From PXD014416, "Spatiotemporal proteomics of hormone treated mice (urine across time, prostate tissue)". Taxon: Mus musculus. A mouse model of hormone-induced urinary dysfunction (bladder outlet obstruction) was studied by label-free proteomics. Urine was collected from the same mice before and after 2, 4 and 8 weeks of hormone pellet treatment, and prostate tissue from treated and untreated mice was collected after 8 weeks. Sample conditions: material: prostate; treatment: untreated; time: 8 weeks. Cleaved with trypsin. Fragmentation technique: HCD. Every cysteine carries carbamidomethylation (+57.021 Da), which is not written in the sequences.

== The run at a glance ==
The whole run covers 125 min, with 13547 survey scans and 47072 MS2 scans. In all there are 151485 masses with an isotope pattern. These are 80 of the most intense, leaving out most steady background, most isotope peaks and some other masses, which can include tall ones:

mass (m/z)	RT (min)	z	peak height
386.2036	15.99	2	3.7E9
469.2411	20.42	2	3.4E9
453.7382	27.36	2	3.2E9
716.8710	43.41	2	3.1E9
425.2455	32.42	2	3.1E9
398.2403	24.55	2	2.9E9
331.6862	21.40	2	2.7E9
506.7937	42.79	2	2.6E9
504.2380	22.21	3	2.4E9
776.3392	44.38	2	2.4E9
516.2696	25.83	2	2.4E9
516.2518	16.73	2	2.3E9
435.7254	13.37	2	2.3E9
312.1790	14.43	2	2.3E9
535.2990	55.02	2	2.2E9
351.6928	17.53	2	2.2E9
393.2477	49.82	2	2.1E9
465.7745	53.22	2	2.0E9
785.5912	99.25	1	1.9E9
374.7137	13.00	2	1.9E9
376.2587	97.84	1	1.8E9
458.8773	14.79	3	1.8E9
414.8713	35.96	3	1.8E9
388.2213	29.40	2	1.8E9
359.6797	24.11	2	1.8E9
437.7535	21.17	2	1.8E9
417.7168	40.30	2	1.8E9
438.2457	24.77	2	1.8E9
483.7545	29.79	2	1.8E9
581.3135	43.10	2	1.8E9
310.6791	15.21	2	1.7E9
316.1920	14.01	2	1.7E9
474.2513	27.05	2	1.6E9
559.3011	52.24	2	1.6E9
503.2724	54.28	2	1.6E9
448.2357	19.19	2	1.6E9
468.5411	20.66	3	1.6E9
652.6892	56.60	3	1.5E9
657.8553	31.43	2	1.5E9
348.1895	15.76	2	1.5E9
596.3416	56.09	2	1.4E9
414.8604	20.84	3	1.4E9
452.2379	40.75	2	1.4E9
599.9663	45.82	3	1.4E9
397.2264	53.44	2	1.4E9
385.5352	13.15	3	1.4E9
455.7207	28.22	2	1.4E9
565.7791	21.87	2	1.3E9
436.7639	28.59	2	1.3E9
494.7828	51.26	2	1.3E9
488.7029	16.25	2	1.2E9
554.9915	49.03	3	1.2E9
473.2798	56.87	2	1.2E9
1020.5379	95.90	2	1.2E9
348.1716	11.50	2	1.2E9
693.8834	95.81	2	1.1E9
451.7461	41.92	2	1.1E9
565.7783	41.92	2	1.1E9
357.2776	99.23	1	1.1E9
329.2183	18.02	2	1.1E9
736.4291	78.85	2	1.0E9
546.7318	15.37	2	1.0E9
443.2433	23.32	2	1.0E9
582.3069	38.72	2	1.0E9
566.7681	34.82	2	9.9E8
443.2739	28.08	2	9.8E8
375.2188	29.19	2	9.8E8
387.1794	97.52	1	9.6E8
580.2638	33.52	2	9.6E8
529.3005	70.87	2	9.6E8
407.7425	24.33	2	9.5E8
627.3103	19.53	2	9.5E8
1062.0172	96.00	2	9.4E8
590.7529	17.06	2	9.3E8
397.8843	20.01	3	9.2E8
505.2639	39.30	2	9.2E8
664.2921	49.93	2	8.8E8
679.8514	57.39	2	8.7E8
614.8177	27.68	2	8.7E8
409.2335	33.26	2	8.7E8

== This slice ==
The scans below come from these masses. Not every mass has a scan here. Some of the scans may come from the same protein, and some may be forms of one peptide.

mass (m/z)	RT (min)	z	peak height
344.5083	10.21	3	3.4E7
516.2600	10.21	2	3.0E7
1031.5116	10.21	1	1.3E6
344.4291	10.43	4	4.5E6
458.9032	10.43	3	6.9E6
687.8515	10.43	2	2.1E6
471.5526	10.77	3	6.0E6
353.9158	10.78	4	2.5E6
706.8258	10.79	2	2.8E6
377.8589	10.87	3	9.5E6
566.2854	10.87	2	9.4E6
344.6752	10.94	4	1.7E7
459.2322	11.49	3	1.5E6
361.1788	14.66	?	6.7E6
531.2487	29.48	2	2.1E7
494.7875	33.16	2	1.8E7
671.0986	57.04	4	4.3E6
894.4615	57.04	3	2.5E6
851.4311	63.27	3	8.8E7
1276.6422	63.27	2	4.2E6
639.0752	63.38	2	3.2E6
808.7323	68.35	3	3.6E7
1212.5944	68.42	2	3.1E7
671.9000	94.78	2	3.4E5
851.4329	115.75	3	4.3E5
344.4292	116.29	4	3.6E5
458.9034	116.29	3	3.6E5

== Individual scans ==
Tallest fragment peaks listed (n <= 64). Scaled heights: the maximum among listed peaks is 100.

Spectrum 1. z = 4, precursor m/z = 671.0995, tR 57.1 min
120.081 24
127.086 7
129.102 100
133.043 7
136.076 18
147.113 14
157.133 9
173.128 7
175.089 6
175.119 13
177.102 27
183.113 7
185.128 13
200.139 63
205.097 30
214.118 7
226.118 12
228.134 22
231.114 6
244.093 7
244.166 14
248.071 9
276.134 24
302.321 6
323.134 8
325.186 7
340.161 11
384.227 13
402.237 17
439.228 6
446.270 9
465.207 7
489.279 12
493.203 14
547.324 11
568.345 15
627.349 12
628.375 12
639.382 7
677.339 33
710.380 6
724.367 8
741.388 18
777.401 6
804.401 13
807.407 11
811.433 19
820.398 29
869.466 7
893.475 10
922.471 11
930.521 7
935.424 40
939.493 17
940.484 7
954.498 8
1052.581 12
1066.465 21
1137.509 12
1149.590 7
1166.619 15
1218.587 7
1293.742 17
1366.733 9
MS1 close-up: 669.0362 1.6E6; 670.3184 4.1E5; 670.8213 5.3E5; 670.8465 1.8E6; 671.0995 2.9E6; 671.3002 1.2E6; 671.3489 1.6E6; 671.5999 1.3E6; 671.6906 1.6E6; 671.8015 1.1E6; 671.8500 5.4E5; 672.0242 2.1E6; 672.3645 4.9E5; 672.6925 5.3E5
Interpretation: KTATPQNVNISCSLNLQTYTGNKK with an M+1 precursor, confident
Source protein: Protein-glutamine gamma-glutamyltransferase 4 (Tgm4, Q8BZH1)
Marked peaks: y1-H2O = 129.102; immonium C(cam) = 133.043; immonium Y = 136.076; y1 = 147.113; y5+++ = 183.113; int. PQN = 340.161; b4-H2O = 384.227; b4 = 402.237; int. PQNV = 439.228; y4 = 446.270; y5 = 547.324; b6 = 627.349; y6 = 710.380; b7-NH3 = 724.367; b7 = 741.388; y14++ = 807.407; y7 = 811.433; y8-NH3 = 922.471; y8 = 939.493; b9 = 954.498; y9 = 1052.581; y10-NH3 = 1149.590; y10 = 1166.619; y12 = 1366.733

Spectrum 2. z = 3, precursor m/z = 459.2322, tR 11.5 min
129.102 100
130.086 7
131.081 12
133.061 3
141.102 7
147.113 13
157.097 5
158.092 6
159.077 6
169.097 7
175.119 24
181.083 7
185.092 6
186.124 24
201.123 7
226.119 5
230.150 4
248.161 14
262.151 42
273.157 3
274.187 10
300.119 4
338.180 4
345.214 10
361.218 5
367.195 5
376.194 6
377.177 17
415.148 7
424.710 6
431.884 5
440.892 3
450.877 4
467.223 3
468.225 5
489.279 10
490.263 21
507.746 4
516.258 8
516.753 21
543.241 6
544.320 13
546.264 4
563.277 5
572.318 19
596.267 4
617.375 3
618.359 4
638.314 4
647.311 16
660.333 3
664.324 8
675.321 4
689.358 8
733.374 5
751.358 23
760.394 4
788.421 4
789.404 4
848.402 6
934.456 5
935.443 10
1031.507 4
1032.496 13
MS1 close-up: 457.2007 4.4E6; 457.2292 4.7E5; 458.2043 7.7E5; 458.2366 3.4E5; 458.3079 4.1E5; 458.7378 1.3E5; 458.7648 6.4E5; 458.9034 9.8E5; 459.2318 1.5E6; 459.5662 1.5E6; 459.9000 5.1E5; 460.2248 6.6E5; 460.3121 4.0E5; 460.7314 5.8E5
Interpretation: ASGKPSDDKLN(+0.98)SR, confident
Source protein: Protein-glutamine gamma-glutamyltransferase 4 (Tgm4, Q8BZH1)
Marked peaks: a2 = 131.081; y1-NH3 = 158.092; b2 = 159.077; y1 = 175.119; y2 = 262.151; int. SGK = 273.157; int. PSD = 300.119; y6++ = 367.195; y3 = 377.177; int. PSDD = 415.148; y7++ = 424.710; y8++ = 468.225; y4 = 490.263; y9-H2O++ = 507.746; y9++ = 516.753; int. PSDDK = 543.241; y5 = 618.359; y7 = 848.402; y8 = 935.443; y9 = 1032.496

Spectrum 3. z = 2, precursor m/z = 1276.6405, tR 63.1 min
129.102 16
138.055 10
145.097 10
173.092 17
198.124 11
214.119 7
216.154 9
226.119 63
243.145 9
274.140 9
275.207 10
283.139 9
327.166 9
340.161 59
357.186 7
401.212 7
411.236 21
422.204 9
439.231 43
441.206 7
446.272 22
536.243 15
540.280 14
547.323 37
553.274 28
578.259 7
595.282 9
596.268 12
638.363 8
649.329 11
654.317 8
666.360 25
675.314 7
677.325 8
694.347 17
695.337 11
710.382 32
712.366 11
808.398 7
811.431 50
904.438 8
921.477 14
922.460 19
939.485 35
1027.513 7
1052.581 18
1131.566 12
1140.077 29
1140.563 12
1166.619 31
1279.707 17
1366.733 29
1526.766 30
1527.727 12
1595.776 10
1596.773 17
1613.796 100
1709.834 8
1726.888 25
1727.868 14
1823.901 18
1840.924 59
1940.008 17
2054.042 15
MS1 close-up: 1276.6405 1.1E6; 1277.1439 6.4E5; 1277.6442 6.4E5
Interpretation: TATPQNVNISCSLNLQTYTGNKK, confident
Source protein: Protein-glutamine gamma-glutamyltransferase 4 (Tgm4, Q8BZH1)
Marked peaks: y1-H2O = 129.102; a2 = 145.097; b2 = 173.092; int. PQ-CO = 198.124; int. NV = 214.119; int. PQ = 226.119; int. NK = 243.145; b3 = 274.140; y2 = 275.207; int. TPQ = 327.166; int. PQN = 340.161; int. TGNK = 401.212; int. PQNV = 439.231; y4 = 446.272; y5 = 547.323; int. PQNVN = 553.274; b6-H2O = 595.282; b6-NH3 = 596.268; int. PQNVNI = 666.360; b7-H2O = 694.347; b7-NH3 = 695.337; y6 = 710.382; b7 = 712.366; b8-H2O = 808.398; y7 = 811.431; b9-H2O = 921.477; b9-NH3 = 922.460; b9 = 939.485; y18++ = 1027.513; y9 = 1052.581; y20-NH3++ = 1131.566; y20++ = 1140.077; y10 = 1166.619; y11 = 1279.707; y12 = 1366.733; y13 = 1526.766; b15-H2O = 1595.776; b15-NH3 = 1596.773; b15 = 1613.796; y15-NH3 = 1709.834; y15 = 1726.888; y16-NH3 = 1823.901; y16 = 1840.924; y17 = 1940.008; y18 = 2054.042

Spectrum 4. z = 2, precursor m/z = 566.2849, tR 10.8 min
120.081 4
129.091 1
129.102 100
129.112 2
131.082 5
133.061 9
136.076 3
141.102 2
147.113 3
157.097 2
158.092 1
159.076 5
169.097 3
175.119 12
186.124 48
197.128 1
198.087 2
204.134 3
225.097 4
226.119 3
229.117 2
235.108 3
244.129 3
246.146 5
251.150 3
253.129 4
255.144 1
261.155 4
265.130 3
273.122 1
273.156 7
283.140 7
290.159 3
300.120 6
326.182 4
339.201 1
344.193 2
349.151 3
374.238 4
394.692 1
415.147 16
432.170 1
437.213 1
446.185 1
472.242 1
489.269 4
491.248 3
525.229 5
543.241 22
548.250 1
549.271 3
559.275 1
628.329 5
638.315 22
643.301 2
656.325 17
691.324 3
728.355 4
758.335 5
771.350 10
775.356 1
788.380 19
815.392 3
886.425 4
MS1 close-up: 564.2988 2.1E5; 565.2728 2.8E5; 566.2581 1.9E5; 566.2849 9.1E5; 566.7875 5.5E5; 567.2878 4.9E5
Compared with scan 2, the neutral mass is about 244.12 Da lighter. The peaks in common include that scan's b2. Shifted by that mass: that scan's y3 to 133.061 (y1 here), y4 to 246.146 (y2 here), y5 to 374.238 (y3 here), y8 to 691.324 (y6 here), y9 to 788.380 (y7 here).
Interpretation: ASGKPSDDKLN, confident
Source protein: Protein-glutamine gamma-glutamyltransferase 4 (Tgm4, Q8BZH1)
Marked peaks: a2 = 131.082; y1 = 133.061; b2 = 159.076; b3-H2O = 198.087; y2-NH3 = 229.117; y2 = 246.146; int. SGK-H2O = 255.144; int. SGK = 273.156; int. PSD = 300.120; b4-H2O = 326.182; b4 = 344.193; y3 = 374.238; y7++ = 394.692; int. PSDD = 415.147; int. SDDK = 446.185; y4-NH3 = 472.242; y4 = 489.269; b10-H2O++ = 491.248; int. PSDDK = 543.241; b7 = 643.301; int. PSDDKL = 656.325; y6 = 691.324; b8 = 758.335; y7-NH3 = 771.350; y7 = 788.380; b9 = 886.425

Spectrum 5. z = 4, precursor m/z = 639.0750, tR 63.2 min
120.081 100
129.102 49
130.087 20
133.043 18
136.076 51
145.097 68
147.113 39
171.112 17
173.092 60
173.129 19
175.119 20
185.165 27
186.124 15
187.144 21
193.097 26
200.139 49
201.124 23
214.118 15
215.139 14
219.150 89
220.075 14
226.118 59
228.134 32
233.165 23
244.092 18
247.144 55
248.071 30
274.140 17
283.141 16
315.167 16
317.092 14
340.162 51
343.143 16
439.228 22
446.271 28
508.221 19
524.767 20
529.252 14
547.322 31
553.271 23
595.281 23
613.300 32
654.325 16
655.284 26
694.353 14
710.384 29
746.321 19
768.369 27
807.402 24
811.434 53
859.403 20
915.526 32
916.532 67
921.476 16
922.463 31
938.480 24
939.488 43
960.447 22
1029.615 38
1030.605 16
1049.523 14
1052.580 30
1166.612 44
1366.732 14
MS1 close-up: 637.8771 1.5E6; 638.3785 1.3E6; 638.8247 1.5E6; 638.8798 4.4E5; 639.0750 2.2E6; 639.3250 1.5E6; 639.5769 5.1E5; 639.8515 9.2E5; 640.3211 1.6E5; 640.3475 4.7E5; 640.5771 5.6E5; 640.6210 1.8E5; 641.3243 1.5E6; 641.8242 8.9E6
Interpretation: TATPQNVNISCSLNLQTYTGNKK with an M+1 precursor, confident
Source protein: Protein-glutamine gamma-glutamyltransferase 4 (Tgm4, Q8BZH1)
Marked peaks: y1-H2O = 129.102; y1-NH3 = 130.087; immonium C(cam) = 133.043; immonium Y = 136.076; a2 = 145.097; y1 = 147.113; b2 = 173.092; b3 = 274.140; int. NIS = 315.167; int. PQN = 340.162; int. PQNV = 439.228; y4 = 446.271; y5 = 547.322; int. PQNVN = 553.271; b6-H2O = 595.281; b6 = 613.300; b7-H2O = 694.353; y6 = 710.384; y14++ = 807.402; y7 = 811.434; b9-H2O = 921.476; b9-NH3 = 922.463; b9 = 939.488; y9 = 1052.580; y10 = 1166.612; y12 = 1366.732

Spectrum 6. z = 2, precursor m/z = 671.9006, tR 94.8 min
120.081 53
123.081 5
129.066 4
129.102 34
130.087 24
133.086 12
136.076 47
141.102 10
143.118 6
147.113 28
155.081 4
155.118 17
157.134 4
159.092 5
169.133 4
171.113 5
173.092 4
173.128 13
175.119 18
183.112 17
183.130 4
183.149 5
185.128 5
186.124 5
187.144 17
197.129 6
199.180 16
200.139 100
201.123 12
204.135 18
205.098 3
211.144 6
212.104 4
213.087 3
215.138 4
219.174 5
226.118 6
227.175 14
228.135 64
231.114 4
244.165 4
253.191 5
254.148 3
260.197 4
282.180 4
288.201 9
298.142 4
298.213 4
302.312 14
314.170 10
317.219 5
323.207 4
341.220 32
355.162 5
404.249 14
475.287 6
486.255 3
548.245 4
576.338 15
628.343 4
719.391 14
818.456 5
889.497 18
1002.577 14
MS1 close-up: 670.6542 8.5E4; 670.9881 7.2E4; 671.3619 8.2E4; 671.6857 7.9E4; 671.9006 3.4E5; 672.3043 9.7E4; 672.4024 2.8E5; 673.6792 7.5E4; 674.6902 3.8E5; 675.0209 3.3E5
Interpretation: NILIAVE(+14.02)TASLGK, tentative / NILIAVE(+14.02)TASIGK, tentative
These differ only by I and L, which have the same mass.
Source protein: Protein-glutamine gamma-glutamyltransferase 4 (Tgm4, Q8BZH1)
Marked peaks under the best match: y1-H2O = 129.102; y1-NH3 = 130.087; int. AV-CO = 143.118; y1 = 147.113; int. TA-H2O = 155.081; int. IA-CO = 157.134; int. AV = 171.113; int. TA = 173.092; int. SL-CO = 173.128; int. SL-H2O = 183.112; int. IA = 185.128; y2-H2O = 186.124; int. IL-CO = 199.180; a2 = 200.139; int. SL = 201.123; y2 = 204.135; int. IL = 227.175; b2 = 228.135; int. LIA = 298.213; int. AVE(+14.02) = 314.170; y3 = 317.219; b3-H2O = 323.207; b3 = 341.220; y4 = 404.249; y5 = 475.287; y6 = 576.338; y7 = 719.391; y8 = 818.456; y9 = 889.497; y10 = 1002.577

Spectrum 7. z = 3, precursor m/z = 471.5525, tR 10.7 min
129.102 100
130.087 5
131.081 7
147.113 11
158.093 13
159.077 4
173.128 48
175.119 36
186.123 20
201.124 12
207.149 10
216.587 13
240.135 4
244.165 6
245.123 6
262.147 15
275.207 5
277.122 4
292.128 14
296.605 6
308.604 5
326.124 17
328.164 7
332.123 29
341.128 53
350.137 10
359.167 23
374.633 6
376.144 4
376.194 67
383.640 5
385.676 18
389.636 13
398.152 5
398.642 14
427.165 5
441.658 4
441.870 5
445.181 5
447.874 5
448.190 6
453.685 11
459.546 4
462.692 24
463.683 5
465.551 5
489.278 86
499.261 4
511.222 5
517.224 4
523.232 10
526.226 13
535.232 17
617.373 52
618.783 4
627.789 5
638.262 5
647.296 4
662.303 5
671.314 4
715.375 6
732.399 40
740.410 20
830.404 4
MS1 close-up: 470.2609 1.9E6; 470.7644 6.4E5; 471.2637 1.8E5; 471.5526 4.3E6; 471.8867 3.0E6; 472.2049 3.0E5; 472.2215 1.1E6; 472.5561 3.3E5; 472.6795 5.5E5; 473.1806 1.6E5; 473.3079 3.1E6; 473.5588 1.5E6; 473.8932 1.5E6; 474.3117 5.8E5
Compared with scan 2, this peptide measures about 36.96 Da heavier. Shared peaks include scan 2's b2, y1 and y2. Moved by the same mass, divided by the ion's charge: that scan's y9++ to 535.232.
Interpretation: ASGKPSDDKLNSR with a calcium ion in place of two protons (+37.947 Da) (unlocalised), fairly confident
Source protein: Protein-glutamine gamma-glutamyltransferase 4 (Tgm4, Q8BZH1)
Marked peaks: a2 = 131.081; y1-NH3 = 158.093; b2 = 159.077; y1 = 175.119; int. GK = 186.123; y2-NH3 = 245.123; y2 = 262.147; b7-H2O++ = 332.123; b7++ = 341.128; y3-NH3 = 359.167; y3 = 376.194; b8-H2O++ = 389.636; b8++ = 398.642; y12+++ = 447.874; b9-H2O++ = 453.685; b9++ = 462.692; parent-H2O+++ = 465.551; y4 = 489.278; y9-H2O++ = 526.226; y9++ = 535.232; y5 = 617.373; y11-H2O++ = 618.783; y11++ = 627.789; y12-H2O++ = 662.303; y12++ = 671.314; y6-NH3 = 715.375; y6 = 732.399

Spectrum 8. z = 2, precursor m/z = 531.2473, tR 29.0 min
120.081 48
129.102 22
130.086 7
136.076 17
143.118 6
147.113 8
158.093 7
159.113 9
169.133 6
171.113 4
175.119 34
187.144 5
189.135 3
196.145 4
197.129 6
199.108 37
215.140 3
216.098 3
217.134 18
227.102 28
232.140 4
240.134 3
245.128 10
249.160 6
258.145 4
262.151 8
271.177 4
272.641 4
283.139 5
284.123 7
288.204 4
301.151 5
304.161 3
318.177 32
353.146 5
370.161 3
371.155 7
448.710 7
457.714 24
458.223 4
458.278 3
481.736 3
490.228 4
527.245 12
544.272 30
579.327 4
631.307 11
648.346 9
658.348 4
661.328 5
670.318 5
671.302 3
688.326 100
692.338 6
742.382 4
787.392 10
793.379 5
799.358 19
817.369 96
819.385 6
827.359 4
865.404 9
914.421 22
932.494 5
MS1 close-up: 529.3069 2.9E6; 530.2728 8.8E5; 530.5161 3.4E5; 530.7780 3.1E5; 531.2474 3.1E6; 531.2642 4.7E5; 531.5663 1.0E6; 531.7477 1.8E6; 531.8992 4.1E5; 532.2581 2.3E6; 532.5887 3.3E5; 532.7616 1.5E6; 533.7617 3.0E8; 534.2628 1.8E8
Interpretation: FPEGSPEE(+14.02)R, leaning / FPEGSPE(+14.02)ER, doubtful
Positional isomers that this scan does not fully resolve.
Source protein: Protein-glutamine gamma-glutamyltransferase 4 (Tgm4, Q8BZH1)
Marked peaks under the best match: immonium F = 120.081; y1-NH3 = 158.093; y1 = 175.119; int. PE-CO = 199.108; a2 = 217.134; int. PE = 227.102; b2 = 245.128; y4++ = 272.641; int. PEG = 284.123; y2-NH3 = 301.151; y2 = 318.177; int. PEE(+14.02) = 370.161; int. PEGS = 371.155; y8-H2O++ = 448.710; y8++ = 457.714; y4-NH3 = 527.245; y4 = 544.272; y5 = 631.307; y6-H2O = 670.318; y6-NH3 = 671.302; y6 = 688.326; y7-H2O = 799.358; y7 = 817.369; y8 = 914.421

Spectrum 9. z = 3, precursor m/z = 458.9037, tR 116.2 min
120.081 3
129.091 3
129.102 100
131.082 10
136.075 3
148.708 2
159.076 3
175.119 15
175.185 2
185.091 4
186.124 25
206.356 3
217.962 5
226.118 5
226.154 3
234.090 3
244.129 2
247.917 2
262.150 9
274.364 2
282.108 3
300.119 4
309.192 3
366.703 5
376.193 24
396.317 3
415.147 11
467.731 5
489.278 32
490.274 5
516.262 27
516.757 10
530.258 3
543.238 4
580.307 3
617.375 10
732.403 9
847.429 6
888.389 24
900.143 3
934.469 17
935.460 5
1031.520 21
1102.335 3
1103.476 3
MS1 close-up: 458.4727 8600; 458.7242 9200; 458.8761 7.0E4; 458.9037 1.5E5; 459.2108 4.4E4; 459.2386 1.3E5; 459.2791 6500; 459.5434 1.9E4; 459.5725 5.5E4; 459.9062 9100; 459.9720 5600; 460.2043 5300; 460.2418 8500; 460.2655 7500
Relative to scan 2, the neutral mass is about 0.99 Da lighter. Shared peaks include that scan's b2, y1 and y2. Shifted by that mass, divided by the ion's charge: scan 2's y3 to 376.193, y4 to 489.278, y5 to 617.375, y6++ to 366.703, y7 to 847.429.
Interpretation: ASGKPSDDKLNSR, confident
Source protein: Protein-glutamine gamma-glutamyltransferase 4 (Tgm4, Q8BZH1)
Marked peaks: a2 = 131.082; b2 = 159.076; y1 = 175.119; int. PS = 185.091; int. GK = 186.124; int. KP = 226.154; int. DK = 244.129; y2 = 262.150; int. PSD-H2O = 282.108; int. PSD = 300.119; y5++ = 309.192; y6++ = 366.703; y3 = 376.193; int. PSDD = 415.147; y8++ = 467.731; y4 = 489.278; y9++ = 516.262; int. PSDDK = 543.238; y10++ = 580.307; y5 = 617.375; y6 = 732.403; y7 = 847.429; y8 = 934.469; y9 = 1031.520

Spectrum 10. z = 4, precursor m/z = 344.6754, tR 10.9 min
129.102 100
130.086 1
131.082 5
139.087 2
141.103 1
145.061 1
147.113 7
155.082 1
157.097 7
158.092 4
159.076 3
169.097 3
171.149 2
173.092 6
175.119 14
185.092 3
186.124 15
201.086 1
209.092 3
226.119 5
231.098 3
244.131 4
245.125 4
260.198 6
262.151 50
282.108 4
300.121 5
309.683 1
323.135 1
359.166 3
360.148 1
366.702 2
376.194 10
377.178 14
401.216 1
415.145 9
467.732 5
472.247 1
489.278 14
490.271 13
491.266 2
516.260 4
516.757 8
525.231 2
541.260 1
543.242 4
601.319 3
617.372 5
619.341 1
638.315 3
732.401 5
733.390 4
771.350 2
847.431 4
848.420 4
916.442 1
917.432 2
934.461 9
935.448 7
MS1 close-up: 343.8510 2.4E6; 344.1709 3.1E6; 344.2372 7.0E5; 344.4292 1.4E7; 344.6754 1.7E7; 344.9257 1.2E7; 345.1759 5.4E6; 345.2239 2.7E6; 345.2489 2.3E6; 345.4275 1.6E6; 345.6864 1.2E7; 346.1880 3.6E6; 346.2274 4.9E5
Interpretation: ASGKPSDDKLN(+0.98)SR, doubtful / ASGKPSDDKLNSR with an M+1 precursor, doubtful
Deamidation and a 13C precursor both add about 1 Da.
Source protein: Protein-glutamine gamma-glutamyltransferase 4 (Tgm4, Q8BZH1), if the peptide is right
Marked peaks under the best match: a2 = 131.082; y1-NH3 = 158.092; b2 = 159.076; y1 = 175.119; y2-NH3 = 245.125; y2 = 262.151; int. PSD-H2O = 282.108; int. PSD = 300.121; y5++ = 309.683; y3-H2O = 359.166; y3-NH3 = 360.148; y3 = 377.178; int. PSDD = 415.145; y4-H2O = 472.247; y4 = 490.271; y9++ = 516.757; int. PSDDK = 543.242; y5-NH3 = 601.319; y6 = 733.390; y7 = 848.420; y8-H2O = 917.432; y8 = 935.448

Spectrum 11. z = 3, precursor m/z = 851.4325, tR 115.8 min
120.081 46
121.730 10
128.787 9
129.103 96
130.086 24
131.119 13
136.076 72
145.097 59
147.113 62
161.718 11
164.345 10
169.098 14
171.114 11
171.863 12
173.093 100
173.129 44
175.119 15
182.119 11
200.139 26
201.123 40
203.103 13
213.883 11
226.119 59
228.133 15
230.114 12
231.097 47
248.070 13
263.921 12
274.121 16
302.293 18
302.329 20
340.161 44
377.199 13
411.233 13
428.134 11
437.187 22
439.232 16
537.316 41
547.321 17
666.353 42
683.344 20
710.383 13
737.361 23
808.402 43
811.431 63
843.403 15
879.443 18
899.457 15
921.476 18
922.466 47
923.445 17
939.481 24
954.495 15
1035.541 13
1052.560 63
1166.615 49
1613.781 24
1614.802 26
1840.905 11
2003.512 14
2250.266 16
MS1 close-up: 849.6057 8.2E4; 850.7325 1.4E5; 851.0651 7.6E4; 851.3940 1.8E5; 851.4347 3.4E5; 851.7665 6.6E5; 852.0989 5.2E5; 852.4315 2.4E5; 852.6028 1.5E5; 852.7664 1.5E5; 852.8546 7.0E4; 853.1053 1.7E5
The same neutral mass as scan 3, at another charge, but 53 min later. Shared peaks include that scan's b9, b15, y5, y6, y7, y9, y10 and y16.
Interpretation: TATPQNVNISCSLNLQTYTGNKK, fairly confident
Source protein: Protein-glutamine gamma-glutamyltransferase 4 (Tgm4, Q8BZH1)
Marked peaks: y1-H2O = 129.103; y1-NH3 = 130.086; immonium Y = 136.076; a2 = 145.097; y1 = 147.113; b2 = 173.093; int. IS-CO = 173.129; int. NI-CO = 200.139; int. IS = 201.123; int. PQ = 226.119; int. NI = 228.133; int. QT = 230.114; int. SC = 248.070; int. PQN = 340.161; int. PQNV = 439.232; y5 = 547.321; int. PQNVNI = 666.353; y6 = 710.383; b8-H2O = 808.402; y7 = 811.431; b9-H2O = 921.476; b9-NH3 = 922.466; b9 = 939.481; y9-NH3 = 1035.541; y9 = 1052.560; y10 = 1166.615; b15 = 1613.781; y16 = 1840.905

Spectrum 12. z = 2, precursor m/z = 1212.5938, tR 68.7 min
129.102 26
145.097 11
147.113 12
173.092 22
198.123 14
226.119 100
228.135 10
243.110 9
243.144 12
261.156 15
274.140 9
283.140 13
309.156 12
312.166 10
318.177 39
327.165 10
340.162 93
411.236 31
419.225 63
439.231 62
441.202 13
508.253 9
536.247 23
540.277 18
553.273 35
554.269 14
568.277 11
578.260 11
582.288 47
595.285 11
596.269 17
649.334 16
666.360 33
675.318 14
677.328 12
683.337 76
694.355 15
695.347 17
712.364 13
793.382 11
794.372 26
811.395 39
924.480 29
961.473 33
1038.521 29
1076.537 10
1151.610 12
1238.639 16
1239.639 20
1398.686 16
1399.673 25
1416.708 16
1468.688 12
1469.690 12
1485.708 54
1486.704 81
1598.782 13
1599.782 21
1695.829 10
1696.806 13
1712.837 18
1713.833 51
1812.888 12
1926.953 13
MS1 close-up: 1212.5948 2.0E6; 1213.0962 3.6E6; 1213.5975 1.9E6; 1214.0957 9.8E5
Against scan 3, the neutral mass is about 128.09 Da lighter. Recurring here: scan 3's b2, b3 and b7. Shifted by that mass: that scan's y2 to 147.113 (y1 here), y4 to 318.177 (y3 here), y5 to 419.225 (y4 here), y6 to 582.288 (y5 here), y7 to 683.337 (y6 here).
Interpretation: TATPQNVNISCSLNLQTYTGNK, confident
Source protein: Protein-glutamine gamma-glutamyltransferase 4 (Tgm4, Q8BZH1)
Marked peaks: y1-H2O = 129.102; a2 = 145.097; y1 = 147.113; b2 = 173.092; int. PQ-CO = 198.123; int. PQ = 226.119; int. NI = 228.135; int. QN = 243.110; y2-H2O = 243.144; y2 = 261.156; b3 = 274.140; int. TPQ-H2O = 309.156; y3 = 318.177; int. TPQ = 327.165; int. PQN = 340.162; y4 = 419.225; int. PQNV = 439.231; int. PQNVN = 553.273; y5 = 582.288; b6-H2O = 595.285; b6-NH3 = 596.269; int. PQNVNI = 666.360; y6 = 683.337; b7-H2O = 694.355; b7 = 712.364; y7-H2O = 793.382; y7-NH3 = 794.372; y7 = 811.395; y8 = 924.480; y9 = 1038.521; y10 = 1151.610; y11 = 1238.639; y11 13C = 1239.639; y13-NH3 = 1468.688; y13-NH3 13C = 1469.690; y13 = 1485.708; y13 13C = 1486.704; y14 = 1598.782; y14 13C = 1599.782; y15 = 1712.837

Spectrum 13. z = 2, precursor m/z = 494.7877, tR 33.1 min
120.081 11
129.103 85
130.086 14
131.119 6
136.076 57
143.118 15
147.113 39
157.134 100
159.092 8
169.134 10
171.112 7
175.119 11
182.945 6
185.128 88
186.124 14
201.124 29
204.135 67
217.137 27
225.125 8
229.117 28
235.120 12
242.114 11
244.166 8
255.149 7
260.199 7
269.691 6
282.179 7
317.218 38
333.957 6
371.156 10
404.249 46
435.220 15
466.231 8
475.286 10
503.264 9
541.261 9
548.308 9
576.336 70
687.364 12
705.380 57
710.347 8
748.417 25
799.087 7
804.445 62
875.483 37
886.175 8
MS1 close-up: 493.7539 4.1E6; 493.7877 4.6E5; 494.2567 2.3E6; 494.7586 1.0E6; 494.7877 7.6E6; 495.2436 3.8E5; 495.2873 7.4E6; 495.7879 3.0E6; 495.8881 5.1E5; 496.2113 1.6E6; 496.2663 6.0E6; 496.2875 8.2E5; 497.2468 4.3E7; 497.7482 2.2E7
Interpretation: IAVETASLGK, tentative / IAVETASIGK, tentative
These differ only by I and L, which have the same mass.
Source protein: Protein-glutamine gamma-glutamyltransferase 4 (Tgm4, Q8BZH1)
Marked peaks under the best match: y1-H2O = 129.103; y1-NH3 = 130.086; int. AV-CO = 143.118; y1 = 147.113; a2 = 157.134; int. AV = 171.112; b2 = 185.128; y2-H2O = 186.124; int. SL = 201.124; y2 = 204.135; int. VE = 229.117; y3 = 317.218; y4 = 404.249; y5 = 475.286; y6 = 576.336; y7-H2O = 687.364; y7 = 705.380; y8 = 804.445; y9 = 875.483

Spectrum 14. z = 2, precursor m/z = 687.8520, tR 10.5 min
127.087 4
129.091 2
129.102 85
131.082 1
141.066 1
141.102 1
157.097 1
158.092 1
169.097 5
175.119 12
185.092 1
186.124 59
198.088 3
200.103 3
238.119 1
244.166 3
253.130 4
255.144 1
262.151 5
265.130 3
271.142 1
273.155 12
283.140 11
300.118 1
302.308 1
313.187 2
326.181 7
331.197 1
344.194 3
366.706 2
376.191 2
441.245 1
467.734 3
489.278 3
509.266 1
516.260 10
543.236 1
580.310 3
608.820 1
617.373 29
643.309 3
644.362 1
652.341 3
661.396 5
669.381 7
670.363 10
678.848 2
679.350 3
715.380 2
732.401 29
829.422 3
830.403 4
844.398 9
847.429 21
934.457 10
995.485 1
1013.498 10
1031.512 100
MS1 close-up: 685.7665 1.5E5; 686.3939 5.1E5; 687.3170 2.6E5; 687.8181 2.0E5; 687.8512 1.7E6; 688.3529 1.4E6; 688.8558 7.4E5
Same neutral mass as scan 9, at another charge, but 106 min earlier. Recurring here: scan 9's y6, y6++, y7, y8, y8++, y9, y9++ and y10++.
Interpretation: ASGKPSDDKLNSR, confident
Source protein: Protein-glutamine gamma-glutamyltransferase 4 (Tgm4, Q8BZH1)
Marked peaks: a2 = 131.082; b2-H2O = 141.066; int. PS-CO = 157.097; y1-NH3 = 158.092; y1 = 175.119; int. PS = 185.092; int. GK = 186.124; b3-H2O = 198.088; int. SGK-H2O = 255.144; y2 = 262.151; int. SGK = 273.155; int. PSD = 300.118; int. KPS = 313.187; b4-H2O = 326.181; b4 = 344.194; y6++ = 366.706; y3 = 376.191; b5 = 441.245; y8++ = 467.734; y4 = 489.278; y9++ = 516.260; y10++ = 580.310; y11++ = 608.820; y5 = 617.373; b7 = 643.309; y12++ = 652.341; parent-H2O++ = 678.848; y6-NH3 = 715.380; y6 = 732.401; y7-H2O = 829.422; y7-NH3 = 830.403; y7 = 847.429; y8 = 934.457; y9-H2O = 1013.498; y9 = 1031.512

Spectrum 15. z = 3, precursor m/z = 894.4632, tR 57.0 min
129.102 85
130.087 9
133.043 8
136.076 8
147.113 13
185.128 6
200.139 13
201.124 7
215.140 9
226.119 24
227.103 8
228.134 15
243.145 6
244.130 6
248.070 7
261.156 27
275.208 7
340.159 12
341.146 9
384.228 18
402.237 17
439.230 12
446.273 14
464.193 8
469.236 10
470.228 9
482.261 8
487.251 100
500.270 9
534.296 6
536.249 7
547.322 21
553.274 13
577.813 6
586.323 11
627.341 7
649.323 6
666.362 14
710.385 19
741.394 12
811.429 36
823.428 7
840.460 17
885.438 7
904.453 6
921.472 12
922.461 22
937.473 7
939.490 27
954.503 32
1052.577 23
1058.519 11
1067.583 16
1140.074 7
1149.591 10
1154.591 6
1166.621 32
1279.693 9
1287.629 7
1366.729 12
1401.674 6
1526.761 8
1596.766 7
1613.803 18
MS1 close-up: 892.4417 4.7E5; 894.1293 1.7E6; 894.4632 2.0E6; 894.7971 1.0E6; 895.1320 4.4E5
Interpretation: KTATPQNVNISCSLNLQTYTGNKK with an M+1 precursor, confident
Source protein: Protein-glutamine gamma-glutamyltransferase 4 (Tgm4, Q8BZH1)
Marked peaks: y1-H2O = 129.102; y1-NH3 = 130.087; immonium C(cam) = 133.043; immonium Y = 136.076; y1 = 147.113; int. NI-CO = 200.139; int. IS = 201.124; int. PQ = 226.119; int. NI = 228.134; int. NK = 243.145; int. SC = 248.070; y2 = 275.208; int. PQN = 340.159; b4-H2O = 384.228; b4 = 402.237; int. PQNV = 439.230; y4 = 446.273; b9-NH3++ = 469.236; b5-NH3 = 482.261; b10++ = 534.296; y5 = 547.322; int. PQNVN = 553.274; b11++ = 577.813; b6 = 627.341; b12-NH3++ = 649.323; int. PQNVNI = 666.362; y6 = 710.385; b7 = 741.394; y7 = 811.429; b8-NH3 = 823.428; b8 = 840.460; y8-H2O = 921.472; y8-NH3 = 922.461; b9-NH3 = 937.473; y8 = 939.490; b9 = 954.503; y9 = 1052.577; b19-H2O++ = 1058.519; b10 = 1067.583; y20++ = 1140.074; y10-NH3 = 1149.591; y10 = 1166.621; y11 = 1279.693; y12 = 1366.729; b13 = 1401.674; y13 = 1526.761; y14-NH3 = 1596.766; y14 = 1613.803

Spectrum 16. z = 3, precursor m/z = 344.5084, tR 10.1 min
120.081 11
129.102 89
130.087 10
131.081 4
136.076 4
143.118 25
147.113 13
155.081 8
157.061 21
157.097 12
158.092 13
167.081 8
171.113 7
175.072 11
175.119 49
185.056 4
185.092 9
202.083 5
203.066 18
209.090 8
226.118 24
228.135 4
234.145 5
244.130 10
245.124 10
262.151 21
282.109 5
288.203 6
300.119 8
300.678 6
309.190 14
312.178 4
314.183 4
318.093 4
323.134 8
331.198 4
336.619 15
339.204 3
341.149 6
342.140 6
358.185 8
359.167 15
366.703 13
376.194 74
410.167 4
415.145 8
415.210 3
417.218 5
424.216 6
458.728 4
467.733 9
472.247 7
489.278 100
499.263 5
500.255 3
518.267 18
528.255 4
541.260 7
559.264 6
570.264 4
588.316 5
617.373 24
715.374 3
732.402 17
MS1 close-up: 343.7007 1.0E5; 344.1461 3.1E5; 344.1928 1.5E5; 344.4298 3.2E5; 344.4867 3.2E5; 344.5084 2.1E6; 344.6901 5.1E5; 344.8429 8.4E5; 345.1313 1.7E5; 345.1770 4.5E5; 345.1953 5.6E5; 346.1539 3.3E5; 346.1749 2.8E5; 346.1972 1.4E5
Compared with scan 9, this peptide measures about 343.19 Da lighter. Shared peaks include that scan's y2, y3, y4, y5, y5++, y6, y6++ and y8++.
Interpretation: PSDDKLNSR, confident
Source protein: Protein-glutamine gamma-glutamyltransferase 4 (Tgm4, Q8BZH1)
Marked peaks: a2 = 157.097; y1-NH3 = 158.092; b2-H2O = 167.081; int. SD-CO = 175.072; y1 = 175.119; int. SD-H2O = 185.056; b2 = 185.092; int. NS = 202.083; int. SD = 203.066; int. LN = 228.135; int. DK = 244.130; y2-NH3 = 245.124; y2 = 262.151; b3-H2O = 282.109; b3 = 300.119; y5-NH3++ = 300.678; y5++ = 309.190; int. SDD = 318.093; y3-H2O = 358.185; y3-NH3 = 359.167; y6++ = 366.703; y3 = 376.194; b4 = 415.145; y7-H2O++ = 415.210; y7++ = 424.216; y8-H2O++ = 458.728; y8++ = 467.733; y4-NH3 = 472.247; y4 = 489.278; y5 = 617.373; y6-NH3 = 715.374; y6 = 732.402

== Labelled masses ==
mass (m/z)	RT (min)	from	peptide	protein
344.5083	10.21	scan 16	PSDDKLNSR	Tgm4
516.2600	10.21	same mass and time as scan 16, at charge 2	PSDDKLNSR	Tgm4
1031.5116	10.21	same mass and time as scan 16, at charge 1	PSDDKLNSR	Tgm4
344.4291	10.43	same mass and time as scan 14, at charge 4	ASGKPSDDKLNSR	Tgm4
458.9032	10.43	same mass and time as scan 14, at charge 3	ASGKPSDDKLNSR	Tgm4
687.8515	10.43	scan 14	ASGKPSDDKLNSR	Tgm4
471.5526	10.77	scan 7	ASGKPSDDKLNSR + a calcium ion in place of two protons (+37.947 Da) (site open)	Tgm4
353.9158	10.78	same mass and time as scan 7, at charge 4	ASGKPSDDKLNSR + a calcium ion in place of two protons (+37.947 Da) (site open)	Tgm4
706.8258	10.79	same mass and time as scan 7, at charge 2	ASGKPSDDKLNSR and a calcium ion in place of two protons (+37.947 Da), position not fixed by the fragments	Tgm4
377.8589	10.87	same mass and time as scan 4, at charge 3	ASGKPSDDKLN	Tgm4
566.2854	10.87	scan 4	ASGKPSDDKLN	Tgm4
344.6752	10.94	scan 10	ASGKPSDDKLN(+0.98)SR (only a guess)	Tgm4, if the peptide is right
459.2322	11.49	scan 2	ASGKPSDDKLN(+0.98)SR	Tgm4
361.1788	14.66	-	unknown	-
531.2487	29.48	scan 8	FPEGSPEE(+14.02)R (site uncertain)	Tgm4
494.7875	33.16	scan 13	IAVETASLGK (I or L uncertain)	Tgm4
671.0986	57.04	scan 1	KTATPQNVNISCSLNLQTYTGNKK with an M+1 precursor	Tgm4
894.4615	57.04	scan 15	KTATPQNVNISCSLNLQTYTGNKK with an M+1 precursor	Tgm4
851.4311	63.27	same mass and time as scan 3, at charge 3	TATPQNVNISCSLNLQTYTGNKK	Tgm4
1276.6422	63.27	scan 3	TATPQNVNISCSLNLQTYTGNKK	Tgm4
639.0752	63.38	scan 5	TATPQNVNISCSLNLQTYTGNKK with an M+1 precursor	Tgm4
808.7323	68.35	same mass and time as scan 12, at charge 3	TATPQNVNISCSLNLQTYTGNK	Tgm4
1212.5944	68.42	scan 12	TATPQNVNISCSLNLQTYTGNK	Tgm4
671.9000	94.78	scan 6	NILIAVE(+14.02)TASLGK (I or L uncertain)	Tgm4
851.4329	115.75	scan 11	TATPQNVNISCSLNLQTYTGNKK	Tgm4
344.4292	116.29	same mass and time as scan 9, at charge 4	ASGKPSDDKLNSR	Tgm4
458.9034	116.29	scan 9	ASGKPSDDKLNSR	Tgm4

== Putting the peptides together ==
- Scans 1, 2, 3, 4, 5, 6, 7, 8, 9, 11, 12, 13, 14, 15 and 16: 9 peptides of Protein-glutamine gamma-glutamyltransferase 4 (Tgm4, Q8BZH1). These scans cover residues 394-406, 427-435, 441-453 and 483-506 of its 670 residues. Scan 10 may belong here too.